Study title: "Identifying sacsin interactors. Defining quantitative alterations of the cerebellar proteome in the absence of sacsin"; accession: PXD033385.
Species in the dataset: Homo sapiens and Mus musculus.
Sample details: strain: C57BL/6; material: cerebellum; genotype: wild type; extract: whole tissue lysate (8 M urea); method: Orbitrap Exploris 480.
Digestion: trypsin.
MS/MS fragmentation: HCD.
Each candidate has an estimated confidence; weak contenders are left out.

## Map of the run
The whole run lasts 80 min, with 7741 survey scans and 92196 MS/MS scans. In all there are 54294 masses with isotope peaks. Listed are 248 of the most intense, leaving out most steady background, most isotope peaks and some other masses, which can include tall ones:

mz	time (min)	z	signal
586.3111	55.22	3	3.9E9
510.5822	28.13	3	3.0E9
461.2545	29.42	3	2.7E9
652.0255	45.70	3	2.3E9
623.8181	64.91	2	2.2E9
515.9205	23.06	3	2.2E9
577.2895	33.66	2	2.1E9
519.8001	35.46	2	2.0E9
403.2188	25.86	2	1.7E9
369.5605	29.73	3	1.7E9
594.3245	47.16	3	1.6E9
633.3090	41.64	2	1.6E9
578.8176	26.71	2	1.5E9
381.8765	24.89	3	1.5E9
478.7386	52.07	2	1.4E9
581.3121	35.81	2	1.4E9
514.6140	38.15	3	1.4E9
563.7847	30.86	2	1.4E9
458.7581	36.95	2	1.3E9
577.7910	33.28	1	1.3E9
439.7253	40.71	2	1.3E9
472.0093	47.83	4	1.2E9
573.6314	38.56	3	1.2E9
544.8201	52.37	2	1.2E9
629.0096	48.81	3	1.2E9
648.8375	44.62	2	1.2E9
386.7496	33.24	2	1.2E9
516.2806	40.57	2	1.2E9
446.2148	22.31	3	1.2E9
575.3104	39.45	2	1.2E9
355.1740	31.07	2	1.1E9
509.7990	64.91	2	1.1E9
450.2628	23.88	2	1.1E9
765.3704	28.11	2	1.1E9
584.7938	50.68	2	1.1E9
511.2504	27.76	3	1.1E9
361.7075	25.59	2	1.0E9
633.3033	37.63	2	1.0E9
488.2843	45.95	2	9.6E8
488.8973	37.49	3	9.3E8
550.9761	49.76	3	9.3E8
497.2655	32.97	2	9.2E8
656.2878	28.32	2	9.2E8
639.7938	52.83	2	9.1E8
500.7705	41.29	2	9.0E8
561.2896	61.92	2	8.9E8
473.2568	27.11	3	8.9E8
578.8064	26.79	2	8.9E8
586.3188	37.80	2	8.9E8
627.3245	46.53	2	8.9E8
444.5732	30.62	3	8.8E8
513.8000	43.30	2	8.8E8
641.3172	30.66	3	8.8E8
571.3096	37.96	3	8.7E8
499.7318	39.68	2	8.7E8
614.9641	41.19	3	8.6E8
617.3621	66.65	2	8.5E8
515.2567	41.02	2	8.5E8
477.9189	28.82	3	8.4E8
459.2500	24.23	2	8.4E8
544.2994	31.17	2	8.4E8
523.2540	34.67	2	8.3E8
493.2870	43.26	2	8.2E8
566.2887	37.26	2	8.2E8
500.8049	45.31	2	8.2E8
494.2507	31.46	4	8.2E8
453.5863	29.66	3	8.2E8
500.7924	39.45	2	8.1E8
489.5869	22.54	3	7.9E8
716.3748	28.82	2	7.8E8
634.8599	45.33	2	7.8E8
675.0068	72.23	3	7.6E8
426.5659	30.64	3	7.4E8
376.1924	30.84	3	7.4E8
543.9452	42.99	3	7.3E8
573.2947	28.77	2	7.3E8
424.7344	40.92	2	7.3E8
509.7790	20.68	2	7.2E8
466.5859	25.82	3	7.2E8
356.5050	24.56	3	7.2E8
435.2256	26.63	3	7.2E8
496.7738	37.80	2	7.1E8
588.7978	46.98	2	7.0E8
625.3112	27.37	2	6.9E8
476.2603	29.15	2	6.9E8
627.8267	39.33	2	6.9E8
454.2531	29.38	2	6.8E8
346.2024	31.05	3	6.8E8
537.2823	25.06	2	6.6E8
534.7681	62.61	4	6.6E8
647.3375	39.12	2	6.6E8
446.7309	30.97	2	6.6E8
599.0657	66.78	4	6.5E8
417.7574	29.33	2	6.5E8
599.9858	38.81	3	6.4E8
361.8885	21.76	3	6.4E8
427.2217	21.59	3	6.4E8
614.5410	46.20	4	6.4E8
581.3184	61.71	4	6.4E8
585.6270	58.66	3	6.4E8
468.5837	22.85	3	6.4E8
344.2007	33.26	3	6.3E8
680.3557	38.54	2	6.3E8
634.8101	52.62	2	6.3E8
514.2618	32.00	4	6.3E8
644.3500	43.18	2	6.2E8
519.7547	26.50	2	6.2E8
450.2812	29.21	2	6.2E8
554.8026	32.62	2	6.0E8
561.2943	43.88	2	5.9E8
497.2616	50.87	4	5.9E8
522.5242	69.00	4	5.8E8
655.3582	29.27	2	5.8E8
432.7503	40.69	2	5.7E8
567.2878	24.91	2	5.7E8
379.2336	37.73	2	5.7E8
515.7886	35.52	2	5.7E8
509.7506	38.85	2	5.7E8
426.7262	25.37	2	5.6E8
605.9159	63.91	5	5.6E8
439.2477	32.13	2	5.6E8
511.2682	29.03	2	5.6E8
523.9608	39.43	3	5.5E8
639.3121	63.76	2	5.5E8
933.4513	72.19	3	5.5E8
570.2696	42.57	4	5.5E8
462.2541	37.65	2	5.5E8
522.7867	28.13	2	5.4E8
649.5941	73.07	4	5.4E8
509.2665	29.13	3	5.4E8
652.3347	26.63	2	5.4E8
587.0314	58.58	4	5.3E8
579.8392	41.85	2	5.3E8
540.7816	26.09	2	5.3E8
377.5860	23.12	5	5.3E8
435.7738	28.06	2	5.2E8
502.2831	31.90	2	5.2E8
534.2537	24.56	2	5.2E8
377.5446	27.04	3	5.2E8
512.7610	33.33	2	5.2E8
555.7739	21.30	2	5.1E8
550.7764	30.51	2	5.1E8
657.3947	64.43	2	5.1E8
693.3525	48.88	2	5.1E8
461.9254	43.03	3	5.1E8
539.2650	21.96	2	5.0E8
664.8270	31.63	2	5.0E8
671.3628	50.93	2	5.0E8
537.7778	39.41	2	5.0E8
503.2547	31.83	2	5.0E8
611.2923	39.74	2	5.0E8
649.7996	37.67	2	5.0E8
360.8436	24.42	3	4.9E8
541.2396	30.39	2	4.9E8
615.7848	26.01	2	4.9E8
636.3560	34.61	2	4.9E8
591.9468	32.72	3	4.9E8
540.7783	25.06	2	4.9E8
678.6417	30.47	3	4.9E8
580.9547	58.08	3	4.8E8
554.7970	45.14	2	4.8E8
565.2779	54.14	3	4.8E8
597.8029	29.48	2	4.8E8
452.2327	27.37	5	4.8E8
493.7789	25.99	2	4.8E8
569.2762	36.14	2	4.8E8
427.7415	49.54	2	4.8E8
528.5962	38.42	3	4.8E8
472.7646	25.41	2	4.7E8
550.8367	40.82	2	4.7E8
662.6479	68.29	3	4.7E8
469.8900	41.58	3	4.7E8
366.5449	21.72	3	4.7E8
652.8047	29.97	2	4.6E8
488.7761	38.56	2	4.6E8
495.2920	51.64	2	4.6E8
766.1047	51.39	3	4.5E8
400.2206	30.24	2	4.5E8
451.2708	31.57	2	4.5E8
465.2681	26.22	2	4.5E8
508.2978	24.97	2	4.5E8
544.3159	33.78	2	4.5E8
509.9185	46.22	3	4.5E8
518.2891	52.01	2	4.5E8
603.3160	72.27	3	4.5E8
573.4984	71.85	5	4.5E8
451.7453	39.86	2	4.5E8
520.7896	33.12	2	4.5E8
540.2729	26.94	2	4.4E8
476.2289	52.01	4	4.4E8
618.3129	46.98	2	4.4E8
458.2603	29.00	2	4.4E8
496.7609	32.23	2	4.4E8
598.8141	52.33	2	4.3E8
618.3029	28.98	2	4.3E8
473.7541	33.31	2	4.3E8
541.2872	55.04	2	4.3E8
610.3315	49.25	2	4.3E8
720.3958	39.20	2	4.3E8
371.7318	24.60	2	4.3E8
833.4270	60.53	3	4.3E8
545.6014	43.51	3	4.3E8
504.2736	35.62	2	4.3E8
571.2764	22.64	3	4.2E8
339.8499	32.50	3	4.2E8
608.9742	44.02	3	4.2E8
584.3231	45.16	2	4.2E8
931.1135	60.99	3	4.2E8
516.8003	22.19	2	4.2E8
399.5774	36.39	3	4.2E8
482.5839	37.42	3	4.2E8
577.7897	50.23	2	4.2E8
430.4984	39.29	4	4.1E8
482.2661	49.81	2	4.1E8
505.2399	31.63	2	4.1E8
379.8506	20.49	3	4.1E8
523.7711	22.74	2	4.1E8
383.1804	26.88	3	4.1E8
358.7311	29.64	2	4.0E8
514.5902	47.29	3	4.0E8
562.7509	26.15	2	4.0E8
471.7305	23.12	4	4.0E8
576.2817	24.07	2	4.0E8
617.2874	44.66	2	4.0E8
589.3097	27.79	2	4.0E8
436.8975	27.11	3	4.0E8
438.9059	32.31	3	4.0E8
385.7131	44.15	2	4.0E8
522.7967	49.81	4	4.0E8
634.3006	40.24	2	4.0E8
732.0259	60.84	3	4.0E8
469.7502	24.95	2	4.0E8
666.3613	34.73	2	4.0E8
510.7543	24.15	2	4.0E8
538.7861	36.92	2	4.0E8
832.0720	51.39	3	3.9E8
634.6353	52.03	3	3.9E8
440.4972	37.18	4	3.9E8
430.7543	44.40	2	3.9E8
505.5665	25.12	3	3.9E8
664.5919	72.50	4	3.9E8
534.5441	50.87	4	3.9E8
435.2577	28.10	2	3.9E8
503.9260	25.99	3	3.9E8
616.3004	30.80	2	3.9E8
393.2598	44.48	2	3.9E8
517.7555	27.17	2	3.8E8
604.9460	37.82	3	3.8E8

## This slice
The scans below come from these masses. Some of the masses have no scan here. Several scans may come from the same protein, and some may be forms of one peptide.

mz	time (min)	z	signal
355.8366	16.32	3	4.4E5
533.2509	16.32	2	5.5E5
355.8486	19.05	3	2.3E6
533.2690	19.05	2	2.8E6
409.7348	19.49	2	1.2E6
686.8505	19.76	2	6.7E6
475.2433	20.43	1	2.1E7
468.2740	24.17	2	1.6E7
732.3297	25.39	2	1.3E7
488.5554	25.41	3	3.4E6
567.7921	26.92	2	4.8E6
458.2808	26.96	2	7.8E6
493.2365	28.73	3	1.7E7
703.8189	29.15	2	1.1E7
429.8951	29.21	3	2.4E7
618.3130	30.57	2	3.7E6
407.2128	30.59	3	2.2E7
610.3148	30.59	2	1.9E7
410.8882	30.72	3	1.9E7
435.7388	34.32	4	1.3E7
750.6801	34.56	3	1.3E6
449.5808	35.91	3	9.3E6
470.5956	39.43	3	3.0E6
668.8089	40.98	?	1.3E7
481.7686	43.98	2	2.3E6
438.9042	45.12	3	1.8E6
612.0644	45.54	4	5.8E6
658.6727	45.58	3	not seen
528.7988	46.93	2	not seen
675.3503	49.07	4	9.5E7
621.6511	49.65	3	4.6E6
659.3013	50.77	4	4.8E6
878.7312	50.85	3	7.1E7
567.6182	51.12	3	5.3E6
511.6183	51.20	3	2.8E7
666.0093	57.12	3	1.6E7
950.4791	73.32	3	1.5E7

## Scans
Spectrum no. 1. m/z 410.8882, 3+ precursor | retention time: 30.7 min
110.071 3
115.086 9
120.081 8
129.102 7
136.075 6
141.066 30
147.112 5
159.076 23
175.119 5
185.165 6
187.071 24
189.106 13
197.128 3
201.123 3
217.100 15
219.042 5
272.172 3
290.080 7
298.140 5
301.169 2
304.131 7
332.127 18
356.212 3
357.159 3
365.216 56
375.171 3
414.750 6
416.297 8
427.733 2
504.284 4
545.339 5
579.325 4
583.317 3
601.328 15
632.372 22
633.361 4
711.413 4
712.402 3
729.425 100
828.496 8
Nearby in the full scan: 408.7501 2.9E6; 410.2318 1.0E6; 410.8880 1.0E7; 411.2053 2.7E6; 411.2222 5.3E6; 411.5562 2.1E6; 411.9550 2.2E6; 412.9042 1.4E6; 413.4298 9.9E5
Explained peaks: y6 at 729.43; y6++ at 365.22; b2 at 187.07; a2 at 159.08; y5 at 632.37; internal DCL at 332.13; internal CL at 217.10; internal CL-CO at 189.11; y3 at 416.30; y7 at 828.50; b3 at 290.08; y1-H2O at 129.10; y7++ at 414.75; internal DC at 219.04; y1 at 147.11; y4 at 545.34; y6-H2O at 711.41; y6-NH3 at 712.40; internal VP at 197.13; internal PSEIR at 583.32; y6-H2O++ at 356.21
Sequence: ADCLVPSEIRK
ID confidence: 0.99
Protein: Septin-5 (Septin5, Q9Z2Q6)

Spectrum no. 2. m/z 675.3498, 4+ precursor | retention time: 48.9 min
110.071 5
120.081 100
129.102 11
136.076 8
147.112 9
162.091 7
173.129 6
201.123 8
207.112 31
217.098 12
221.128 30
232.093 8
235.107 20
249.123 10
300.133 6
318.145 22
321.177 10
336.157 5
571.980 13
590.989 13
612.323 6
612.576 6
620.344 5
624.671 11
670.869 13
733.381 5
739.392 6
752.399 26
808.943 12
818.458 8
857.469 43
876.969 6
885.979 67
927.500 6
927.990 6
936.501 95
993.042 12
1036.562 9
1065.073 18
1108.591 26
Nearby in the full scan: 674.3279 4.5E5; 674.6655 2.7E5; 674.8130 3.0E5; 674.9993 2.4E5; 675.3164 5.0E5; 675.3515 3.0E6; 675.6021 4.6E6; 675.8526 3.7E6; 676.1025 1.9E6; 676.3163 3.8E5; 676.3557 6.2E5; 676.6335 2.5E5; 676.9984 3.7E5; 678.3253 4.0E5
Explained peaks: immonium F at 120.08; y17++ at 936.50; y16++ at 885.98; y15++ at 857.47; a2 at 207.11; internal TF-CO at 221.13; y21++ at 1108.59; y13++ at 752.40; b3-H2O at 318.15; b2 at 235.11; y20++ at 1065.07; y16+++ at 590.99; y12++ at 670.87; y15+++ at 571.98; y18++ at 993.04; b2-H2O at 217.10; y14++ at 808.94; y17+++ at 624.67; y1-H2O at 129.10; y3 at 321.18; internal TF at 249.12; y19++ at 1036.56; y1 at 147.11; immonium Y at 136.08; y8 at 818.46; internal SGS at 232.09; internal SI at 201.12; y21+++ at 739.39; y17-NH3++ at 927.99; y16-H2O++ at 876.97; internal SI-CO at 173.13; y17-H2O++ at 927.50; y11++ at 620.34; immonium H at 110.07; b3 at 336.16
Sequence: FSTFSGSITGPLYTHRQPSVTISSK
ID confidence: 0.99
Protein: Neurofilament medium polypeptide (Nefm, P08553)

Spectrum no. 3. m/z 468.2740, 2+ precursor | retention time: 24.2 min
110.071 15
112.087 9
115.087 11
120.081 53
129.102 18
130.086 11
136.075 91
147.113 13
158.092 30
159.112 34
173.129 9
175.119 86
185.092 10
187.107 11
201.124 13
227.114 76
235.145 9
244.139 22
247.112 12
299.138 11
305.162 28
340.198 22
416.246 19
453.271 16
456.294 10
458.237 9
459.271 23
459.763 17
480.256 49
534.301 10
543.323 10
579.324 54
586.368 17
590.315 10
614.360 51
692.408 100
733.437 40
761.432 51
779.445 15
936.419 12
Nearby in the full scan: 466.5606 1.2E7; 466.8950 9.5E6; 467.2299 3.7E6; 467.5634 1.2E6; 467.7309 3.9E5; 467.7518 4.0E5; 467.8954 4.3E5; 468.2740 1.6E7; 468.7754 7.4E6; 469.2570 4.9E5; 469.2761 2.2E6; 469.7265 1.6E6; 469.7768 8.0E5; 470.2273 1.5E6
Explained peaks: y6 at 692.41; y1 at 175.12; b2-NH3 at 227.11; y5 at 579.32; immonium F at 120.08; b6 at 614.36; b7 at 761.43; y4 at 480.26; a7 at 733.44; internal VS-CO at 159.11; y1-NH3 at 158.09; y2-NH3 at 305.16; precursor-H2O++ at 459.27; b2 at 244.14; b3-NH3 at 340.20; y7-NH3++ at 416.25; precursor-NH3++ at 459.76; a6 at 586.37; internal VS at 187.11; b4 at 456.29; b5 at 543.32; immonium R-NH3 at 112.09
Sequence: SRLVSAFR
ID confidence: 0.99
Protein: Glutamate decarboxylase 1 (Gad1, P48318)

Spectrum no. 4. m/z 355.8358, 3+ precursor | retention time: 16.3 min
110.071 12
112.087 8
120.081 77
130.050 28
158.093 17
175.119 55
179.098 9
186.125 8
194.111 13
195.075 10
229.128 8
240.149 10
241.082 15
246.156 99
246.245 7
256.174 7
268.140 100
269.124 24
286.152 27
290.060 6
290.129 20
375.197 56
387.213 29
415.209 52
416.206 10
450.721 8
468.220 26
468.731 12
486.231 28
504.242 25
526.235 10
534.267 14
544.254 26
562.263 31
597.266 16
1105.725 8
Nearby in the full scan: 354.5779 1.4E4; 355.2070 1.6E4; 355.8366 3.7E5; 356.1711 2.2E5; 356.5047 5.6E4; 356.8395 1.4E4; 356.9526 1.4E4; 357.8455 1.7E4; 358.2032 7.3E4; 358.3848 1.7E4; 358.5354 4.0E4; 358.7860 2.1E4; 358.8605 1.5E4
Explained peaks: b2-H2O at 268.14; y2 at 246.16; immonium F at 120.08; y3 at 375.20; y1 at 175.12; b3-H2O at 415.21; b4 at 562.26; y4-H2O at 486.23; b2 at 286.15; b4-H2O at 544.25; y4 at 504.24; b2-NH3 at 269.12; y1-NH3 at 158.09; a4 at 534.27; y7++ at 468.73; y3-H2O++ at 179.10; y2-NH3 at 229.13; immonium R-NH3 at 112.09
Sequence: ERFEEEAR
ID confidence: 0.99
Protein: Neurofilament medium polypeptide (Nefm, P08553)

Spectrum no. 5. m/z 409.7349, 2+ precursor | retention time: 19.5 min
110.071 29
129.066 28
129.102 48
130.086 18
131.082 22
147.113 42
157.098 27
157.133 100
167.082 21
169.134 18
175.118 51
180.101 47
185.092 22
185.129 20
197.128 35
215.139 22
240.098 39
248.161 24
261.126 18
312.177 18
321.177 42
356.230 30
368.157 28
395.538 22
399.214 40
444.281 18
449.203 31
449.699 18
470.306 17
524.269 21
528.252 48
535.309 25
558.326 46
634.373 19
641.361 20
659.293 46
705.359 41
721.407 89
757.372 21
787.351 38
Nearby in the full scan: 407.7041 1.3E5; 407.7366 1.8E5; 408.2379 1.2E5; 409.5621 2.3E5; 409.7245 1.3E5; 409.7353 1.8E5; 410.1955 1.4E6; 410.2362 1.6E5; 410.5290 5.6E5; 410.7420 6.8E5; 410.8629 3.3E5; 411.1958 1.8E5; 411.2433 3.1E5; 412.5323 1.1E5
Explained peaks: y7 at 721.41; y1-H2O at 129.10; y3 at 321.18; y1 at 147.11; a2 at 157.10; y5 at 535.31; b2 at 185.09; b2-H2O at 167.08; y6 at 634.37; y1-NH3 at 130.09
Sequence: PSVTISSK
ID confidence: 0.99
Protein: Neurofilament medium polypeptide (Nefm, P08553)

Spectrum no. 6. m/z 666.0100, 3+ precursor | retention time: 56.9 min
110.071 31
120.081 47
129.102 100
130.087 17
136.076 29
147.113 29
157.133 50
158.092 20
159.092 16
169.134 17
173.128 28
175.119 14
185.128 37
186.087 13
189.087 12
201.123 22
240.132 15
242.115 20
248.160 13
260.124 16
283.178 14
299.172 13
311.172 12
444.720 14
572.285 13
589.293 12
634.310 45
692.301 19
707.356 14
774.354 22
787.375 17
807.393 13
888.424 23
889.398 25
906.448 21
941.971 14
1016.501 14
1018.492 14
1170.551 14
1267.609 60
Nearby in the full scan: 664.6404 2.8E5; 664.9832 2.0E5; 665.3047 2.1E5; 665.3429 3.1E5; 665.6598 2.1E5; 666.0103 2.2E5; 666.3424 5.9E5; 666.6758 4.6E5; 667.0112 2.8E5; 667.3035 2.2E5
Explained peaks: y10 at 1267.61; a2 at 157.13; y10++ at 634.31; b2 at 185.13; immonium Y at 136.08; internal SL-CO at 173.13; y5 at 774.35; internal SL at 201.12; y15++ at 906.45; y1-NH3 at 158.09; immonium W at 159.09; y16++ at 941.97; y1 at 175.12; y9 at 1170.55; y4 at 572.29
Sequence: LASLSEKPPAIDW(+15.99)AYYR
ID confidence: 0.90
Protein: ATP synthase peripheral stalk subunit d, mitochondrial (Atp5pd, Q9DCX2)

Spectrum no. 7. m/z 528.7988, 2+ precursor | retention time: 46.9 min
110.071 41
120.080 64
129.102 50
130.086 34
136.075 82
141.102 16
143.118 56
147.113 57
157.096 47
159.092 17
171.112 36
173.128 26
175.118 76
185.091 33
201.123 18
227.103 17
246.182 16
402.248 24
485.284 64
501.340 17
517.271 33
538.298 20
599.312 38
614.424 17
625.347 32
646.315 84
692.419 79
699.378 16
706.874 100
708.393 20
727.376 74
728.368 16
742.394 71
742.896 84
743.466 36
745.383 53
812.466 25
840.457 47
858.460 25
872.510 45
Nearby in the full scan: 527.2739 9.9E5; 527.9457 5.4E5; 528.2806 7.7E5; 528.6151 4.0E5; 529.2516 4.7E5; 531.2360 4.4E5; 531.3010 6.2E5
Explained peaks: y9++ at 485.28; y1 at 147.11; y1-H2O at 129.10; a2 at 157.10; y8 at 872.51; y7 at 743.47; y1-NH3 at 130.09; b2 at 185.09; y6 at 614.42; y5 at 501.34; y2 at 246.18
Sequence: SPEELAALVK
ID confidence: 0.99
Protein: Geranylgeranyl transferase type-2 subunit alpha (Rabggta, Q9JHK4)

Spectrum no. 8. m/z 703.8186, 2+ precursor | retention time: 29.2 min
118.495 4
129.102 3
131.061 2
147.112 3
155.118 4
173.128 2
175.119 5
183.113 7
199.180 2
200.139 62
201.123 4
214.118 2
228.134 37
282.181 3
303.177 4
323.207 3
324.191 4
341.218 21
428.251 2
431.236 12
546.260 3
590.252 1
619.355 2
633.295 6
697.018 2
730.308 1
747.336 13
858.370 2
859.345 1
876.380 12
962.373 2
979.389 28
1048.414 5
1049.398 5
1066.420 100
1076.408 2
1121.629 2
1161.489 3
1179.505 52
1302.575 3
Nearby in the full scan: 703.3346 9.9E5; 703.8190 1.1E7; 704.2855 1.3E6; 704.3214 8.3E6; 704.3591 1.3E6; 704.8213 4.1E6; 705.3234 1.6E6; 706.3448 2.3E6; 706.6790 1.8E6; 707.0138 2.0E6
Explained peaks: y10 at 1066.42; a2 at 200.14; y11 at 1179.51; b2 at 228.13; y9 at 979.39; b3 at 341.22; y7 at 747.34; y4 at 431.24; y8 at 876.38; internal LS-H2O at 183.11; y6 at 633.30; y1 at 175.12; y10-NH3 at 1049.40; y10-H2O at 1048.41; b3-NH3 at 324.19; internal LS at 201.12; y3 at 303.18; b11 at 1161.49; y5 at 546.26; b3-H2O at 323.21; internal LS-CO at 173.13; b4 at 428.25; y8-H2O at 858.37; y11++ at 590.25; y7-NH3 at 730.31
Sequence: NLLSCENSDQGAR
ID confidence: 0.99
Protein: Glutamate decarboxylase 1 (Gad1, P48318)

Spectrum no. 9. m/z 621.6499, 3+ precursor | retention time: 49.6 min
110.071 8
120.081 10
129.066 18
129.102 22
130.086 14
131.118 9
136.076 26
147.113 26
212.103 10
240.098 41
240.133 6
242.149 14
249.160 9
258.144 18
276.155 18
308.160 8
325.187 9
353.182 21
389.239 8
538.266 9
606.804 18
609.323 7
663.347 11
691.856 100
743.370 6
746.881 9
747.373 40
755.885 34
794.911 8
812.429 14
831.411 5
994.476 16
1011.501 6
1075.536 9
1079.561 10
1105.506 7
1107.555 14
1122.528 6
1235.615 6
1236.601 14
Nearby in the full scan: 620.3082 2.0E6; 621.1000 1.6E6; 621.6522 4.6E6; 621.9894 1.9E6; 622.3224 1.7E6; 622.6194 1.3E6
Explained peaks: y12++ at 691.86; b2 at 240.10; b7-H2O at 747.37; y13++ at 755.89; y1 at 147.11; immonium Y at 136.08; y1-H2O at 129.10; b3 at 353.18; y2 at 276.16; y10++ at 606.80; y2-H2O at 258.14; internal AG at 129.07; internal QL at 242.15; b11-H2O at 1236.60; y1-NH3 at 130.09; y14++ at 812.43; y11++ at 663.35; a2 at 212.10; immonium F at 120.08; a3 at 325.19; b5 at 538.27; y13-H2O++ at 746.88; y3 at 389.24; y5 at 609.32
Sequence: (-18.01)-EQLQGLNDRFAGYIEK
ID confidence: 0.75
Protein: Neurofilament medium polypeptide (Nefm, P08553), if the peptide is right

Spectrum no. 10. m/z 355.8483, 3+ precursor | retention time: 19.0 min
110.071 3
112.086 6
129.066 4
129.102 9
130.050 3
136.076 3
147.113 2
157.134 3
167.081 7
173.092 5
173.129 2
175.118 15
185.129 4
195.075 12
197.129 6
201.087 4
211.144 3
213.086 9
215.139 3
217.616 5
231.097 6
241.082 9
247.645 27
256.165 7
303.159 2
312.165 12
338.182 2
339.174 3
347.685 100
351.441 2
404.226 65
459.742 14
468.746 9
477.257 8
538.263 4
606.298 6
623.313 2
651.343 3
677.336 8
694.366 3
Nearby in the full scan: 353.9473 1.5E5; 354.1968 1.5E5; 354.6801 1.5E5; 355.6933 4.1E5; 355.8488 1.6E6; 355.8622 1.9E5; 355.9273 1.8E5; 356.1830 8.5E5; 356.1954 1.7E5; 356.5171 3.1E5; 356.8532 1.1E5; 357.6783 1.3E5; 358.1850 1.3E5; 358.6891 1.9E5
Explained peaks: y5++ at 347.69; y6++ at 404.23; y3++ at 247.65; y1 at 175.12; y7-H2O++ at 459.74; y4++ at 312.17; b2-H2O at 241.08; y7++ at 468.75; y3-NH3 at 477.26; y5-NH3 at 677.34; a2 at 231.10; immonium R-NH3 at 112.09; y4-NH3 at 606.30; internal AE-CO at 173.09; internal IA at 185.13; internal AE at 201.09; internal IA-CO at 157.13; y5-NH3++ at 339.17; y5 at 694.37; immonium Y at 136.08; y4-H2O++ at 303.16
Sequence: EEIAEYRR
ID confidence: 0.99
Protein: Neurofilament medium polypeptide (Nefm, P08553)

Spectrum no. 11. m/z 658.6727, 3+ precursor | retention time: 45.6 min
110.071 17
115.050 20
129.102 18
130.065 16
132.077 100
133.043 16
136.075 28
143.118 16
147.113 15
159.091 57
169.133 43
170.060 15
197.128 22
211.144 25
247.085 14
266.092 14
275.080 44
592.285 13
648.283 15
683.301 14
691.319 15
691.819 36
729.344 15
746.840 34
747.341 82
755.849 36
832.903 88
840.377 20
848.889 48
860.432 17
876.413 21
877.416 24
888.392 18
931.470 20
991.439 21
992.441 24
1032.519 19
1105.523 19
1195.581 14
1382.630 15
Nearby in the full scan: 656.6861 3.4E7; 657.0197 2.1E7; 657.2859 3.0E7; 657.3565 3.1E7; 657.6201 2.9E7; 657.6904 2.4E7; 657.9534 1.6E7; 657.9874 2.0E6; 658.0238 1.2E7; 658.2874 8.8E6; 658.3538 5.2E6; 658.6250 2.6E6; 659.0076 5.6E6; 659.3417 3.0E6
Explained peaks: y14++ at 832.90; immonium Y at 136.08; b2 at 211.14; y8 at 931.47; y9 at 1032.52; y1-H2O at 129.10; y7 at 860.43; y5 at 648.28; y6-H2O at 729.34; y1 at 147.11; y10 at 1195.58
Sequence: IPVPEDKYTALVDQEEK
ID confidence: 0.99
Protein: ATP synthase peripheral stalk subunit d, mitochondrial (Atp5pd, Q9DCX2)

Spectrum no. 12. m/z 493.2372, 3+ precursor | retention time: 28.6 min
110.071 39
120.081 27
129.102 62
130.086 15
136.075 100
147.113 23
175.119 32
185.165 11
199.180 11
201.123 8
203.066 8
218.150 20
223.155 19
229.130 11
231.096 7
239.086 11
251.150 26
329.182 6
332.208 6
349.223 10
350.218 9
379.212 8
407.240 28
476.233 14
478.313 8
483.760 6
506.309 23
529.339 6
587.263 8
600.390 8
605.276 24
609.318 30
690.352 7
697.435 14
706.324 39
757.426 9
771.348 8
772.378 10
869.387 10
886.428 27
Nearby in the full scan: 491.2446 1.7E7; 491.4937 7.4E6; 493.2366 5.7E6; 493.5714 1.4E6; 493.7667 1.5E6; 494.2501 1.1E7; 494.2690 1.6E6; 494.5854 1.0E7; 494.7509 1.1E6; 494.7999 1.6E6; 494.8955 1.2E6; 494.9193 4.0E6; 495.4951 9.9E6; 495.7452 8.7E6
Explained peaks: immonium Y at 136.08; y1-H2O at 129.10; immonium H at 110.07; y6 at 706.32; b6 at 609.32; b4 at 407.24; b2 at 251.15; y5 at 605.28; y1 at 147.11; b5 at 506.31; y2 at 218.15; a2 at 223.16; y1-NH3 at 130.09; y4 at 476.23; b7 at 772.38; y7 at 869.39; b3 at 350.22; y5-H2O at 587.26; y2-NH3 at 201.12; a5 at 478.31; internal TE at 231.10; b3-H2O at 332.21; y3-H2O at 329.18
Sequence: HLVGVCYTEEEAK
ID confidence: 0.99
Protein: Cytochrome c1, heme protein, mitochondrial (Cyc1, Q9D0M3)

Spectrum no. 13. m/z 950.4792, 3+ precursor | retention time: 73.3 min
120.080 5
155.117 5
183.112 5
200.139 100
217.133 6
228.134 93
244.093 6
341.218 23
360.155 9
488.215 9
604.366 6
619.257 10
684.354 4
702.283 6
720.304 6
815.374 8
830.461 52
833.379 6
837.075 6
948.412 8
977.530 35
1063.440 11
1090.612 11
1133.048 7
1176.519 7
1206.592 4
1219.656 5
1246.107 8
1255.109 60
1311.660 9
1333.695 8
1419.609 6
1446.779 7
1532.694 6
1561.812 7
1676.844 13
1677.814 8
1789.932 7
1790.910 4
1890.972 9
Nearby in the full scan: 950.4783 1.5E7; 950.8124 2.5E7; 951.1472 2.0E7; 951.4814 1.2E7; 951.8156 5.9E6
Explained peaks: a2 at 200.14; b2 at 228.13; y21++ at 1255.11; y7 at 830.46; y8 at 977.53; b3 at 341.22; y14 at 1676.84; y9 at 1090.61; internal PFDQM at 619.26; internal PFDQ at 488.22; y22++ at 1311.66; y16 at 1890.97; internal PFD at 360.16; y11 at 1333.70; y21-H2O++ at 1246.11; y12 at 1446.78; y13 at 1561.81; y19++ at 1133.05; y15 at 1789.93; y21+++ at 837.08; internal DQ at 244.09; internal PFDQMT at 720.30; y5 at 604.37; y10 at 1219.66; immonium F at 120.08; y20++ at 1206.59; internal PETKLD at 684.35
Sequence: NIIPFDQMTIDDLNEIFPETKLDK
ID confidence: 0.99
Protein: ATP synthase peripheral stalk subunit d, mitochondrial (Atp5pd, Q9DCX2)

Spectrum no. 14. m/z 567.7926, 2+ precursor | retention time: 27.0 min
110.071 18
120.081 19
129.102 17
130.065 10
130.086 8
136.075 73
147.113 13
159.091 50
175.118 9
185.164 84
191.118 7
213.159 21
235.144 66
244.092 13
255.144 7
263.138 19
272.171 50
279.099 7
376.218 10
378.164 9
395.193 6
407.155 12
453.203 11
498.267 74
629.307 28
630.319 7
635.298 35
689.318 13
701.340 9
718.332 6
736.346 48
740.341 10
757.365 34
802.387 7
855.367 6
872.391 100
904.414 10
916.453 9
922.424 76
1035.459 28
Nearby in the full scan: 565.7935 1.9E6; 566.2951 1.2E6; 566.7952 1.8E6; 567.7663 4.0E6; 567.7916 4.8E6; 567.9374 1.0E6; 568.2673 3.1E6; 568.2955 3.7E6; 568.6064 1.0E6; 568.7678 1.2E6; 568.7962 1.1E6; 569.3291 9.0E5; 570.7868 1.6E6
Explained peaks: a2 at 185.16; y8 at 922.42; immonium W at 159.09; y7 at 736.35; y6 at 635.30; b2 at 213.16; y1-H2O at 129.10; y1 at 147.11; y8-NH3++ at 453.20; y8-H2O at 904.41; y3 at 376.22; y1-NH3 at 130.09; y7-H2O at 718.33
Sequence: VIWTGSDTQK
ID confidence: 0.99
Protein: Geranylgeranyl transferase type-2 subunit alpha (Rabggta, Q9JHK4)

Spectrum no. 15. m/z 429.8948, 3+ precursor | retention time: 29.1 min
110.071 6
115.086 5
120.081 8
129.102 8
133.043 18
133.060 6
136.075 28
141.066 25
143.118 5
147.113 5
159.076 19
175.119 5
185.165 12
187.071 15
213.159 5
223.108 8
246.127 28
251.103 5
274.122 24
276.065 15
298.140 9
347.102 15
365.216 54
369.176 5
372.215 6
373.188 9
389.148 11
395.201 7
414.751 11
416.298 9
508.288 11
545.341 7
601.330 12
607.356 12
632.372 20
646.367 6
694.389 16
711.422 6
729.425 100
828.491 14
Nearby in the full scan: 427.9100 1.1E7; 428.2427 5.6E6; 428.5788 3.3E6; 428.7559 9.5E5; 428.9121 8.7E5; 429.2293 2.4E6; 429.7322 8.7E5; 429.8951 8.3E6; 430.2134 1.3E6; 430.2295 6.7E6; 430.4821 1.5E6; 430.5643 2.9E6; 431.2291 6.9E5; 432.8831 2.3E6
Compared with scan 1, the neutral mass is about 57.02 Da heavier. Shared peaks include scan 1's y1, y3, y4, y5, y6, y6++, y7 and y7++. Moved by the same mass: that scan's b3 to 347.10.
Explained peaks: y6 at 729.43; y6++ at 365.22; internal C(+57.02)L-CO at 246.13; internal C(+57.02)L at 274.12; y5 at 632.37; a2 at 159.08; immonium C(cam) at 133.04; internal DC(+57.02) at 276.07; b3 at 347.10; b2 at 187.07; y7 at 828.49; internal LV-CO at 185.17; internal DC(+57.02)L at 389.15; y7++ at 414.75; internal C(+57.02)LV at 373.19; y3 at 416.30; y1-H2O at 129.10; y4 at 545.34; y1 at 147.11; internal LV at 213.16
Sequence: ADC(+57.02)LVPSEIRK
ID confidence: 0.99
Protein: Septin-5 (Septin5, Q9Z2Q6)

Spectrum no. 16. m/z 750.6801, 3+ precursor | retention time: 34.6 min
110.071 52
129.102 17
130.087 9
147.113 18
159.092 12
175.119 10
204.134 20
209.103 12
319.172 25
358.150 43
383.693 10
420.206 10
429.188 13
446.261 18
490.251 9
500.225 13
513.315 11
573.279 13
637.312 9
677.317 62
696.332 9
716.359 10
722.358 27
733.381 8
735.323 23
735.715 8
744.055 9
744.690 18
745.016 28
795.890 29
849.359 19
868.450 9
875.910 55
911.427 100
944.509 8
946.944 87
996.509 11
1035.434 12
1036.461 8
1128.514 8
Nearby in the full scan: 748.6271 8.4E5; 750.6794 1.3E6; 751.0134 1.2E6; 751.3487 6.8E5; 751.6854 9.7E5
Explained peaks: y16++ at 911.43; y17++ at 946.94; y18+++ at 677.32; y15++ at 875.91; immonium H at 110.07; b3 at 358.15; y14++ at 795.89; y13++ at 722.36; y3 at 319.17; y10++ at 573.28; b4 at 429.19; b5 at 500.23; internal HA at 209.10; y1 at 175.12; y11++ at 637.31; y10-NH3 at 1128.51
Sequence: YGHAAC(+57.02)FGLQPGC(+57.02)LRQDGSR
ID confidence: 0.90
Protein: Thimet oligopeptidase (Thop1, Q8C1A5)

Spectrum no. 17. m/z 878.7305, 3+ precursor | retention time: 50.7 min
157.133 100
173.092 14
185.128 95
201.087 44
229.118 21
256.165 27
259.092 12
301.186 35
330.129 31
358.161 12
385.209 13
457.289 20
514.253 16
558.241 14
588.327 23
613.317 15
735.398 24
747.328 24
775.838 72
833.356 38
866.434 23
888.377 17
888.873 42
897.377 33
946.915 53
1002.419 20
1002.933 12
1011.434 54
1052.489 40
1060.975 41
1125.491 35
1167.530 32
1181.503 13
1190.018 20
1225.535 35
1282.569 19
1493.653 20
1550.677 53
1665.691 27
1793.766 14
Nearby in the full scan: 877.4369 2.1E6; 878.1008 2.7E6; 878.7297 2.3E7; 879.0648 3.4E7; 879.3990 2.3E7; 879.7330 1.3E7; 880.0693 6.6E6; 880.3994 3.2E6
Explained peaks: a2 at 157.13; b2 at 185.13; y14++ at 775.84; y18++ at 1011.43; y14 at 1550.68; y17++ at 946.92; internal AE at 201.09; y16-NH3++ at 888.87; y19++ at 1060.98; y9 at 1052.49; y15++ at 833.36; y3 at 301.19; y22++ at 1225.54; y20++ at 1125.49; y16++ at 897.38; y10 at 1167.53; internal AEE at 330.13; y15 at 1665.69; b3 at 256.17; y6 at 735.40; y13++ at 747.33; y5 at 588.33; y7 at 866.43; internal EV at 229.12; y21++ at 1190.02; y4 at 457.29; y18-H2O++ at 1002.42; y13 at 1493.65; y11 at 1282.57; y16-H2O++ at 888.38; b5 at 514.25; b6 at 613.32; internal AE-CO at 173.09; y16 at 1793.77; b4 at 385.21; y21-NH3++ at 1181.50; internal EE at 259.09; internal EEV at 358.16; y18-NH3++ at 1002.93
Sequence: ALAEEVEVQDGPNDDGEMFMRPGK
ID confidence: 0.99
Protein: Cytochrome c1, heme protein, mitochondrial (Cyc1, Q9D0M3)

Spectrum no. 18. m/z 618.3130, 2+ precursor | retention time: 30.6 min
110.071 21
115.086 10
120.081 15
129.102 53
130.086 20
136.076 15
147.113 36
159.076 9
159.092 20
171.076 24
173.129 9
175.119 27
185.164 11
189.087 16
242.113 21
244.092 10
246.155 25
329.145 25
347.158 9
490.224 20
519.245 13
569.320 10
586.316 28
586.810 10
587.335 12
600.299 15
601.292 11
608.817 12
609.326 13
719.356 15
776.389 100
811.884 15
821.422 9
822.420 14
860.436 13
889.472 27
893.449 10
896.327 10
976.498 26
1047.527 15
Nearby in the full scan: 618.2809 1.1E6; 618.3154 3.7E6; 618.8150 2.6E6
Explained peaks: y1-H2O at 129.10; y1 at 147.11; precursor-CH4SO++ at 586.32; immonium W at 159.09; y1-NH3 at 130.09
Sequence: M(+15.99)REIVGWSNK
ID confidence: 0.60
Protein: Glutamate decarboxylase 1 (Gad1, P48318), if the peptide is right

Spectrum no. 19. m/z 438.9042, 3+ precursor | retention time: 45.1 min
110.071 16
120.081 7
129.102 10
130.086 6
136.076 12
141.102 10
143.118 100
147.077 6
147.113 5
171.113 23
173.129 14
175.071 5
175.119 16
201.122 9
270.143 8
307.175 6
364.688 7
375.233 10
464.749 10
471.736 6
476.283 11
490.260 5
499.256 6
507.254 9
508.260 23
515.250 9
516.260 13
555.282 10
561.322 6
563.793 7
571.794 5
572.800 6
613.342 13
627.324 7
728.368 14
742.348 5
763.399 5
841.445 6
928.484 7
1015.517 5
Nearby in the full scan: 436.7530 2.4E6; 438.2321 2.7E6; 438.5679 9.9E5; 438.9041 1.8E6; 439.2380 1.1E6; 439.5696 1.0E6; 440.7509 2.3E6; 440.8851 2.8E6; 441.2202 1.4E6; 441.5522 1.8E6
Explained peaks: nothing assigned
Sequence: unassigned

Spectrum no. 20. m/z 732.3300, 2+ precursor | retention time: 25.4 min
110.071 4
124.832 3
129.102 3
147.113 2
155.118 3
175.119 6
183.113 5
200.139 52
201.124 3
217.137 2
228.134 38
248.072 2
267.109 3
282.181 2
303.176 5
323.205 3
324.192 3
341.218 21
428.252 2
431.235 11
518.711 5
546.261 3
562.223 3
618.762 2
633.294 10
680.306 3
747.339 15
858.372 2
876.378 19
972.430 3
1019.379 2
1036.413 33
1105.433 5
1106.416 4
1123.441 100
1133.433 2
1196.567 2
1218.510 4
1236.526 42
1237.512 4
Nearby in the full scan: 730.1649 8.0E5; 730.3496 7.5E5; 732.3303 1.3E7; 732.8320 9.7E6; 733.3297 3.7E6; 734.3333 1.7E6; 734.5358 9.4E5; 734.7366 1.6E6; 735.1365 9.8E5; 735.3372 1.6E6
Compared with scan 8, this peptide measures about 57.02 Da heavier. Recurring here: scan 8's b4, y1, y3, y4, y5, y6, y7 and y8. Shifted by that mass, divided by the ion's charge: that scan's b11 to 1218.51, y9 to 1036.41, y10 to 1123.44, y11 to 1236.53, y11++ to 618.76.
Explained peaks: y10 at 1123.44; a2 at 200.14; y11 at 1236.53; b2 at 228.13; y9 at 1036.41; b3 at 341.22; y8 at 876.38; y7 at 747.34; y4 at 431.24; y6 at 633.29; y1 at 175.12; y9++ at 518.71; y3 at 303.18; internal LS-H2O at 183.11; y10-H2O at 1105.43; y10-NH3 at 1106.42; b11 at 1218.51; y5 at 546.26; b3-NH3 at 324.19; internal LS at 201.12; y10++ at 562.22; b3-H2O at 323.21; y11++ at 618.76; internal SC(+57.02) at 248.07; b4 at 428.25; y8-H2O at 858.37; y9-NH3 at 1019.38
Sequence: NLLSC(+57.02)ENSDQGAR
ID confidence: 0.99
Protein: Glutamate decarboxylase 1 (Gad1, P48318)

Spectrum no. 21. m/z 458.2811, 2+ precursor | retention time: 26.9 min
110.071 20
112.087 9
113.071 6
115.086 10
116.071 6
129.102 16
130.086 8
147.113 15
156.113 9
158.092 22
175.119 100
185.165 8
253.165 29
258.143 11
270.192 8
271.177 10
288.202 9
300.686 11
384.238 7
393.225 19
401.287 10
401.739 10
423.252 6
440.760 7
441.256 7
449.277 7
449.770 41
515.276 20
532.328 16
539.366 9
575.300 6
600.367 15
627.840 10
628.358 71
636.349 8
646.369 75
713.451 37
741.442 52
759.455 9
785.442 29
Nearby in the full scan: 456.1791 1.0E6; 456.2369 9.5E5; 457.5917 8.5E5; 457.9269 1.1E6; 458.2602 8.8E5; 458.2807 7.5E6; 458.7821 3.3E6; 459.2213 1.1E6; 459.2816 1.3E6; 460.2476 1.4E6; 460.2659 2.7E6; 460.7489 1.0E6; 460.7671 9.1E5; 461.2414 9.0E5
Explained peaks: y1 at 175.12; y5 at 646.37; b5 at 628.36; b6 at 741.44; precursor-NH3++ at 449.77; a6 at 713.45; b2-NH3 at 253.17; y6-NH3 at 785.44; y1-NH3 at 158.09; b4 at 515.28; y6-NH3++ at 393.23; y4 at 532.33; a5 at 600.37; b4++ at 258.14; y6++ at 401.74; y3 at 401.29; y2-NH3 at 271.18; y2 at 288.20; immonium R-NH3 at 112.09; b2 at 270.19; b3 at 384.24; precursor-H2O++ at 449.28
Sequence: LRNMLIR
ID confidence: 0.99
Protein: Septin-5 (Septin5, Q9Z2Q6) (or a close relative)

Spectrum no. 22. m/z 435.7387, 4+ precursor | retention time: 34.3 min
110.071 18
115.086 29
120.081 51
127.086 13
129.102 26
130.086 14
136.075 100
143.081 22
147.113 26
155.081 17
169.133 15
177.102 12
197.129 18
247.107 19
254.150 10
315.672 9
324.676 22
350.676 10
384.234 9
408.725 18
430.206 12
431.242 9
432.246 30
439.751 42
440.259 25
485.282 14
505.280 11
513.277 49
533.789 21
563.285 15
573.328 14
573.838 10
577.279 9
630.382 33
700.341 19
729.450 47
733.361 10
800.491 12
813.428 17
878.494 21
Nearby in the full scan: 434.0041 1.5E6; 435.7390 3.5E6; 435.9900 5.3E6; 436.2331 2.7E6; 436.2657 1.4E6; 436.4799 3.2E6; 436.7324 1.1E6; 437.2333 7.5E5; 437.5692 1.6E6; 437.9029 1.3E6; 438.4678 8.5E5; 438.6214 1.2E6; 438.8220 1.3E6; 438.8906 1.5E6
Explained peaks: immonium Y at 136.08; immonium F at 120.08; y7++ at 439.75; y1-H2O at 129.10; y1 at 147.11; y7 at 878.49; immonium H at 110.07; y1-NH3 at 130.09; y10++ at 573.33; b4-H2O at 430.21; b5-H2O at 577.28; precursor-H2O++++ at 431.24
Sequence: QYVGFAT(-18.01)LPNQVHRK
ID confidence: 0.40
Protein: Septin-5 (Septin5, Q9Z2Q6), if the peptide is right

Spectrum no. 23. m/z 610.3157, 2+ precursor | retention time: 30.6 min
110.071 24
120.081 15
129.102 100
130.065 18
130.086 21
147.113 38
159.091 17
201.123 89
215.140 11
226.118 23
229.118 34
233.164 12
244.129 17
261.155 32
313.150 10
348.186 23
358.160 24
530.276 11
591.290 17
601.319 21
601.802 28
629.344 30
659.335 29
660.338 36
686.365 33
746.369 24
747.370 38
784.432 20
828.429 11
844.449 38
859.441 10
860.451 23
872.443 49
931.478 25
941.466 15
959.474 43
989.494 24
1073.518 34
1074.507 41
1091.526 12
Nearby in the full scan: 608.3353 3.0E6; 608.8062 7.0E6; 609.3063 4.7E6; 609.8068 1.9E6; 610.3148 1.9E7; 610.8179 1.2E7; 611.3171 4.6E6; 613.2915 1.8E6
Explained peaks: y1-H2O at 129.10; b7 at 872.44; b8 at 959.47; y1 at 147.11; a7 at 844.45; b9 at 1073.52; b6 at 686.37; y2 at 261.16; b5 at 629.34; precursor-NH3++ at 601.80; a8 at 931.48; y3 at 348.19; y1-NH3 at 130.09; y5 at 591.29; y2-NH3 at 244.13; immonium W at 159.09; b8-H2O at 941.47; b4 at 530.28
Sequence: MREIVGWSNK
ID confidence: 0.99
Protein: Glutamate decarboxylase 1 (Gad1, P48318)

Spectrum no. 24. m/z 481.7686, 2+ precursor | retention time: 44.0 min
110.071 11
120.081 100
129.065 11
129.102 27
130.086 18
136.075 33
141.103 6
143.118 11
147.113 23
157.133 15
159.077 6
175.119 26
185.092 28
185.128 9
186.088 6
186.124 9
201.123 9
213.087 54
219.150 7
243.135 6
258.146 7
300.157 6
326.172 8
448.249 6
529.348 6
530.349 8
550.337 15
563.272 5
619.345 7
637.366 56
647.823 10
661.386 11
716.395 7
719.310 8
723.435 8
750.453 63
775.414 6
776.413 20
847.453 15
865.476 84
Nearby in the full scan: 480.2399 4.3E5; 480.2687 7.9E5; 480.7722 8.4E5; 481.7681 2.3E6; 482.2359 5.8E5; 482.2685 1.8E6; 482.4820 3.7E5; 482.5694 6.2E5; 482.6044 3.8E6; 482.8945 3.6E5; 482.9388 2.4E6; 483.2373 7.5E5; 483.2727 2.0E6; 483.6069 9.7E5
Explained peaks: y7 at 865.48; y6 at 750.45; y5 at 637.37; b2 at 213.09; immonium Y at 136.08; a2 at 185.09; y1 at 175.12; y4 at 550.34; internal LS at 201.12; b3 at 326.17
Sequence: PDLSYIVR
ID confidence: 0.99
Protein: Cytochrome c1, heme protein, mitochondrial (Cyc1, Q9D0M3)

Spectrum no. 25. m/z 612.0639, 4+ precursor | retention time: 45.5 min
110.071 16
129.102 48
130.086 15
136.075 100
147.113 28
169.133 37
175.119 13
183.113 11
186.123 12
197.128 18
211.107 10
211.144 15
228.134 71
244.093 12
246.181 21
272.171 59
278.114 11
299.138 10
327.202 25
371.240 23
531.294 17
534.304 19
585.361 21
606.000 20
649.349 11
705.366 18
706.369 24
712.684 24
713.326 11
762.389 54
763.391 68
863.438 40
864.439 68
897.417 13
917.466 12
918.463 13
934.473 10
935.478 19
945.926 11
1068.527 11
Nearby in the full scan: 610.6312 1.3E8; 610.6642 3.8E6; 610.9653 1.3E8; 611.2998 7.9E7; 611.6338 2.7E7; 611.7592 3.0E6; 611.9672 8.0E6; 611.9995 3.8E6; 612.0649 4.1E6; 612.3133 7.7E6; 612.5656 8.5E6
Relative to scan 11, this peptide measures about 471.23 Da heavier. Recurring here: scan 11's b2 and y1. Shifted by that mass, divided by the ion's charge: scan 11's y14++ to 1068.53 (y18++ here).
Explained peaks: immonium Y at 136.08; y1-H2O at 129.10; y1 at 147.11; y18+++ at 712.68; y2 at 246.18; b2 at 211.14; y1-NH3 at 130.09; y18++ at 1068.53
Sequence: IPVPEDKYTALVDQEEKEDVK
ID confidence: 0.60
Protein: ATP synthase peripheral stalk subunit d, mitochondrial (Atp5pd, Q9DCX2), if the peptide is right
Further peaks fit a co-eluting peptide: INVYYNEATGGNYVPR, charge 3, m/z 610.63; its peaks: y1 at 175.12; b2 at 228.13; y2 at 272.17; b3 at 327.20; y3 at 371.24; y4 at 534.30; y6 at 705.37; y7 at 762.39; y8 at 863.44; y9 at 934.47

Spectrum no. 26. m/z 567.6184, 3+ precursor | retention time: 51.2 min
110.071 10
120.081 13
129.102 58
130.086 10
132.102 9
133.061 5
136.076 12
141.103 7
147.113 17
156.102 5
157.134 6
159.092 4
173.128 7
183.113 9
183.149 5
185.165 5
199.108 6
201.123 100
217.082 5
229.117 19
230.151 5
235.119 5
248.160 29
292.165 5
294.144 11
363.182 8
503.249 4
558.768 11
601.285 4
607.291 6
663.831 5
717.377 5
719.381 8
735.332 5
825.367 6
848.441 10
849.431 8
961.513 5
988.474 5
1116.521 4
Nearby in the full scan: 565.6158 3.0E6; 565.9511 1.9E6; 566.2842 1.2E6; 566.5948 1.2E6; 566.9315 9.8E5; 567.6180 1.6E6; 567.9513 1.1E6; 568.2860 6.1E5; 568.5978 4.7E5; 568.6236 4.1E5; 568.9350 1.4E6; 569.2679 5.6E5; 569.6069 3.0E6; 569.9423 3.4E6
Explained peaks: y2-NH3 at 229.12; immonium Y at 136.08; b8++ at 558.77; immonium H at 110.07; y1 at 132.10; b9++ at 607.29; b7 at 988.47; b2 at 292.17; b10++ at 663.83; b8 at 1116.52; immonium W at 159.09
Sequence: KYPYW(+15.99)PHQPIENL
ID confidence: 0.35
Alternatives: KYPYWPH(+15.99)QPIENL (0.15); KYPYWP(+15.99)HQPIENL (0.10); KYP(+15.99)YWPHQPIENL (0.10)
The peaks do not settle the modification site.
Protein: ATP synthase peripheral stalk subunit d, mitochondrial (Atp5pd, Q9DCX2), if the peptide is right

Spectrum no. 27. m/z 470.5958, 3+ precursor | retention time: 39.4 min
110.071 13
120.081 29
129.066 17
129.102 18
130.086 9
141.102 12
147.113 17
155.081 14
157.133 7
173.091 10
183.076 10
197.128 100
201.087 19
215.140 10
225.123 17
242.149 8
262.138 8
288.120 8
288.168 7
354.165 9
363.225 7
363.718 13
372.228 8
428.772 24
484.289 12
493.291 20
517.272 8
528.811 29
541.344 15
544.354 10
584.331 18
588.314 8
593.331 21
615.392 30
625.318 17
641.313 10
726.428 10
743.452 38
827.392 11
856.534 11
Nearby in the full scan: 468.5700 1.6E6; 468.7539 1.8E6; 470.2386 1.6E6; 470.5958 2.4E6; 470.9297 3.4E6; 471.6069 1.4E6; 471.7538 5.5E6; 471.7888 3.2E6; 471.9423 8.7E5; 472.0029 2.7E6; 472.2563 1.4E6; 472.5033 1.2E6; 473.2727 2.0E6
Explained peaks: a2 at 197.13; y6 at 743.45; y5 at 615.39; y9++ at 528.81; y7++ at 428.77; y10++ at 593.33; y8++ at 493.29; internal EA at 201.09; y1-H2O at 129.10; y10-H2O++ at 584.33; y1 at 147.11; b2 at 225.12; y6-NH3++ at 363.72; y8-H2O++ at 484.29; y7 at 856.53; internal EA-H2O at 183.08; y4 at 544.35; internal EA-CO at 173.09; y6-NH3 at 726.43; b3 at 354.17; y1-NH3 at 130.09; y6++ at 372.23; internal IQ at 242.15
Sequence: (-18.01)-EIEAEIQALRQK
ID confidence: 0.75
Protein: Neurofilament medium polypeptide (Nefm, P08553), if the peptide is right

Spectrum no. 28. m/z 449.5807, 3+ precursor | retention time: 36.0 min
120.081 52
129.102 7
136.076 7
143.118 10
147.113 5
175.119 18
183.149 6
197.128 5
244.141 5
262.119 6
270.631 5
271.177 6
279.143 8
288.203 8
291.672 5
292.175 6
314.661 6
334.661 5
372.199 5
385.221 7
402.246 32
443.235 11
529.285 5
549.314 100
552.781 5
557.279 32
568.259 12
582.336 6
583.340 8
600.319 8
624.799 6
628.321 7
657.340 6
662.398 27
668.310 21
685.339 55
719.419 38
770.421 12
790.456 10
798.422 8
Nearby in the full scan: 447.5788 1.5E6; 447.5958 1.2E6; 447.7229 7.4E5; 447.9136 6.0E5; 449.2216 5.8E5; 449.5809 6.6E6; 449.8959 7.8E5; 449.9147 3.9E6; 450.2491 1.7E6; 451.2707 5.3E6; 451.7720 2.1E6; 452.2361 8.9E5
Explained peaks: y4 at 549.31; b7 at 685.34; immonium F at 120.08; y6 at 719.42; y3 at 402.25; b5 at 557.28; y5 at 662.40; b7-NH3 at 668.31; y1 at 175.12; a8 at 770.42; b4 at 443.24; y7 at 790.46; b5++ at 279.14; b8 at 798.42; y2 at 288.20; a6 at 600.32; y3-NH3 at 385.22; b6 at 628.32; b6++ at 314.66; a7 at 657.34; internal FN at 262.12; y2-NH3 at 271.18; b3 at 372.20; b2 at 244.14; a5 at 529.29; b7-NH3++ at 334.66; b5-NH3++ at 270.63
Sequence: SRQANAGLFNLR
ID confidence: 0.99
Protein: Thimet oligopeptidase (Thop1, Q8C1A5)

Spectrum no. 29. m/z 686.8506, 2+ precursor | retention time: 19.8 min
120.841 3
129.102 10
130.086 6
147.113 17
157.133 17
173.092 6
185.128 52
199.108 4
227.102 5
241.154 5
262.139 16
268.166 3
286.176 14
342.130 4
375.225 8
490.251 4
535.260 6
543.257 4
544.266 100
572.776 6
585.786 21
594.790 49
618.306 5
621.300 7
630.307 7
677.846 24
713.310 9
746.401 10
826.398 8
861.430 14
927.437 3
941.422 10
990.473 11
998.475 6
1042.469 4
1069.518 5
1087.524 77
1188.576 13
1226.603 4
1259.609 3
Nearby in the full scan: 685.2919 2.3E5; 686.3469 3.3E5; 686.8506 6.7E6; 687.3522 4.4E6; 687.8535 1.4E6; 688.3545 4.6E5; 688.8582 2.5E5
Explained peaks: y9++ at 544.27; y9 at 1087.52; b2 at 185.13; y10++ at 594.79; precursor-H2O++ at 677.85; y10-H2O++ at 585.79; y1 at 147.11; a2 at 157.13; y2 at 262.14; b3 at 286.18; y7 at 861.43; y10 at 1188.58; y8 at 990.47; y6 at 746.40; y1-H2O at 129.10; internal PEDKQD at 713.31; y3 at 375.23; y11-H2O++ at 621.30; y11++ at 630.31; y1-NH3 at 130.09; y9-H2O++ at 535.26; b9 at 998.48; internal AT at 173.09; y9-H2O at 1069.52; internal PE at 227.10; y5 at 618.31; y4 at 490.25; internal TP at 199.11; internal PED at 342.13; y11 at 1259.61; b3-H2O at 268.17
Sequence: LATPEDKQDIDK
ID confidence: 0.99
Protein: Septin-5 (Septin5, Q9Z2Q6)

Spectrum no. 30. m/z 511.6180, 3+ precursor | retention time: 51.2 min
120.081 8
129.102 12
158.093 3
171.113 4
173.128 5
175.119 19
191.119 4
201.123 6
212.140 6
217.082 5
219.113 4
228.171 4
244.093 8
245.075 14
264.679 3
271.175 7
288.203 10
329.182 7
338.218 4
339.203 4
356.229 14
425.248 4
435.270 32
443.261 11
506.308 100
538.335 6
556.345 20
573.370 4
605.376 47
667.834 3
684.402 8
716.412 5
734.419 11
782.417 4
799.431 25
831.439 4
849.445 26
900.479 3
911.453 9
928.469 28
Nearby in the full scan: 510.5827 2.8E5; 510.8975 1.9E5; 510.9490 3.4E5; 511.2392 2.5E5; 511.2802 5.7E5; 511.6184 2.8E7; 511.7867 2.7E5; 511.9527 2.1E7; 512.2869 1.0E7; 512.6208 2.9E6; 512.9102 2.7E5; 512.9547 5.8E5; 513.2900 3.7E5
Explained peaks: y4 at 506.31; y5 at 605.38; y3 at 435.27; b8 at 928.47; y7 at 849.45; b7 at 799.43; b5 at 556.35; y1 at 175.12; b3 at 356.23; internal DE at 245.08; y6 at 734.42; b4 at 443.26; y2 at 288.20; b8-NH3 at 911.45; b6 at 684.40; internal QD at 244.09; immonium F at 120.08; internal QSL at 329.18; y2-NH3 at 271.18; b5-H2O at 538.34; internal SL at 201.12; y6-H2O at 716.41; internal DE-CO at 217.08; internal SL-CO at 173.13; b2 at 228.17; internal AF-CO at 191.12; internal AF at 219.11; b3-H2O at 338.22; b4-H2O at 425.25; internal VA at 171.11; y7-H2O at 831.44; b3-NH3 at 339.20; a8 at 900.48; y1-NH3 at 158.09
Sequence: KVQSLQDEVAFLR
ID confidence: 0.99
Protein: Neurofilament medium polypeptide (Nefm, P08553)

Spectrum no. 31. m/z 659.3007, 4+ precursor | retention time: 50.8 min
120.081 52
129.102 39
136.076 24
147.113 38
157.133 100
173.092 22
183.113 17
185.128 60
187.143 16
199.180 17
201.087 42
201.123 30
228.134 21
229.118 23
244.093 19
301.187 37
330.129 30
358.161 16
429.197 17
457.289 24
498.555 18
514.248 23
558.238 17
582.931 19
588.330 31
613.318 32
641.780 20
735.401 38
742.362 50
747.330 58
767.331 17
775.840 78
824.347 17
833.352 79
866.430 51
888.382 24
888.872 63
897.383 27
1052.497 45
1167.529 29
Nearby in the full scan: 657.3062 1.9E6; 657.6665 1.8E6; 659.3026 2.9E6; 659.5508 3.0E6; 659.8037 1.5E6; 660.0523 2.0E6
The same neutral mass as scan 17, at another charge and at about the same time. The peaks in common include scan 17's y6, y7, y9, y10, y13++, y14++, y15++ and y16++.
Explained peaks: a2 at 157.13; y15++ at 833.35; y14++ at 775.84; y16-NH3++ at 888.87; b2 at 185.13; y13++ at 747.33; immonium F at 120.08; y7 at 866.43; b7 at 742.36; y9 at 1052.50; internal AE at 201.09; y1-H2O at 129.10; y6 at 735.40; y1 at 147.11; y3 at 301.19; b6 at 613.32; y5 at 588.33; internal EV-CO at 201.12; internal AEE at 330.13; y10 at 1167.53; y16++ at 897.38; y16-H2O++ at 888.38; y4 at 457.29; b5 at 514.25; internal EV at 229.12; internal AE-CO at 173.09; internal VQ at 228.13; y11++ at 641.78; internal QD at 244.09; y13+++ at 498.56; y15-H2O++ at 824.35; internal AEEV at 429.20; y14-NH3++ at 767.33; internal EEV at 358.16
Sequence: ALAEEVEVQDGPNDDGEMFMRPGK
ID confidence: 0.99
Protein: Cytochrome c1, heme protein, mitochondrial (Cyc1, Q9D0M3)

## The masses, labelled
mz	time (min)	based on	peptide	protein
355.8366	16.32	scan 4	ERFEEEAR	Nefm
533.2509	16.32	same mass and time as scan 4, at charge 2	ERFEEEAR	Nefm
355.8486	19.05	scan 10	EEIAEYRR	Nefm
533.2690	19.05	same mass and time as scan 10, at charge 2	EEIAEYRR	Nefm
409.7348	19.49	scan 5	PSVTISSK	Nefm
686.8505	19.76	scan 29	LATPEDKQDIDK	Septin5
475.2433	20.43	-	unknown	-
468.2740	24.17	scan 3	SRLVSAFR	Gad1
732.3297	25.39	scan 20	NLLSC(+57.02)ENSDQGAR	Gad1
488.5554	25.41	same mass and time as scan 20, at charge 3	NLLSC(+57.02)ENSDQGAR	Gad1
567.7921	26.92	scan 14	VIWTGSDTQK	Rabggta
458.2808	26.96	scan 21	LRNMLIR	Septin5 (or a close relative)
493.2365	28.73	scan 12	HLVGVCYTEEEAK	Cyc1
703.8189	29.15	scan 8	NLLSCENSDQGAR	Gad1
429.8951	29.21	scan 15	ADC(+57.02)LVPSEIRK	Septin5
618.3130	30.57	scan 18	M(+15.99)REIVGWSNK (uncertain)	Gad1, if the peptide is right
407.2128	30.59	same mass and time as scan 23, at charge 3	MREIVGWSNK	Gad1
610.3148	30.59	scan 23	MREIVGWSNK	Gad1
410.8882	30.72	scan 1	ADCLVPSEIRK	Septin5
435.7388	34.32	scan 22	QYVGFAT(-18.01)LPNQVHRK (only a guess)	Septin5, if the peptide is right
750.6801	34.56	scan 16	YGHAAC(+57.02)FGLQPGC(+57.02)LRQDGSR	Thop1
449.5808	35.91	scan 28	SRQANAGLFNLR	Thop1
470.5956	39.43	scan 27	(-18.01)-EIEAEIQALRQK (uncertain)	Nefm, if the peptide is right
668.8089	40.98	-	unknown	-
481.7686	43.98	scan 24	PDLSYIVR	Cyc1
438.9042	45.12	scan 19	unknown	-
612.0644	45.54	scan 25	IPVPEDKYTALVDQEEKEDVK (uncertain)	Atp5pd, if the peptide is right
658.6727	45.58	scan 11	IPVPEDKYTALVDQEEK	Atp5pd
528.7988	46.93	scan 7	SPEELAALVK	Rabggta
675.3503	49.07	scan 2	FSTFSGSITGPLYTHRQPSVTISSK	Nefm
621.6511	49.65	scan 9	(-18.01)-EQLQGLNDRFAGYIEK (uncertain)	Nefm, if the peptide is right
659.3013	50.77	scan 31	ALAEEVEVQDGPNDDGEMFMRPGK	Cyc1
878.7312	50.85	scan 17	ALAEEVEVQDGPNDDGEMFMRPGK	Cyc1
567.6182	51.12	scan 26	KYPYW(+15.99)PHQPIENL (only a guess)	Atp5pd, if the peptide is right
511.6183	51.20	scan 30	KVQSLQDEVAFLR	Nefm
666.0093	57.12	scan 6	LASLSEKPPAIDW(+15.99)AYYR	Atp5pd
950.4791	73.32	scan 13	NIIPFDQMTIDDLNEIFPETKLDK	Atp5pd

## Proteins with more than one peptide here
- Scans 1, 15, 21 and 29: 3 peptides of Septin-5 (Septin5, Q9Z2Q6). These scans cover residues 11-22, 191-201 and 283-289 of its 369 residues. 1 of the peptides could also come from a close relative. Scan 22 may belong here too.
- Scans 2, 4, 5, 10 and 30: 5 peptides of Neurofilament medium polypeptide (Nefm, P08553). These scans cover residues 185-192, 221-233, 313-320 and 410-434 of its 848 residues. Scans 9 and 27 may belong here too.
- Scans 3, 8, 20 and 23: 3 peptides of Glutamate decarboxylase 1 (Gad1, P48318). These scans cover residues 60-67, 74-86 and 232-241 of its 593 residues. Scan 18 may belong here too.
- Scans 6, 11 and 13: 3 peptides of ATP synthase peripheral stalk subunit d, mitochondrial (Atp5pd, Q9DCX2). These scans cover residues 42-58, 79-95 and 124-147 of its 161 residues. Scans 25 and 26 may belong here too.
- Scans 7 and 14: 2 peptides of Geranylgeranyl transferase type-2 subunit alpha (Rabggta, Q9JHK4). These scans cover residues 81-90 and 320-329 of its 567 residues.
- Scans 12, 17, 24 and 31: 3 peptides of Cytochrome c1, heme protein, mitochondrial (Cyc1, Q9D0M3). These scans cover residues 134-170 and 195-202 of its 325 residues.
- Scans 16 and 28: 2 peptides of Thimet oligopeptidase (Thop1, Q8C1A5). These scans cover residues 422-441 and 542-553 of its 687 residues.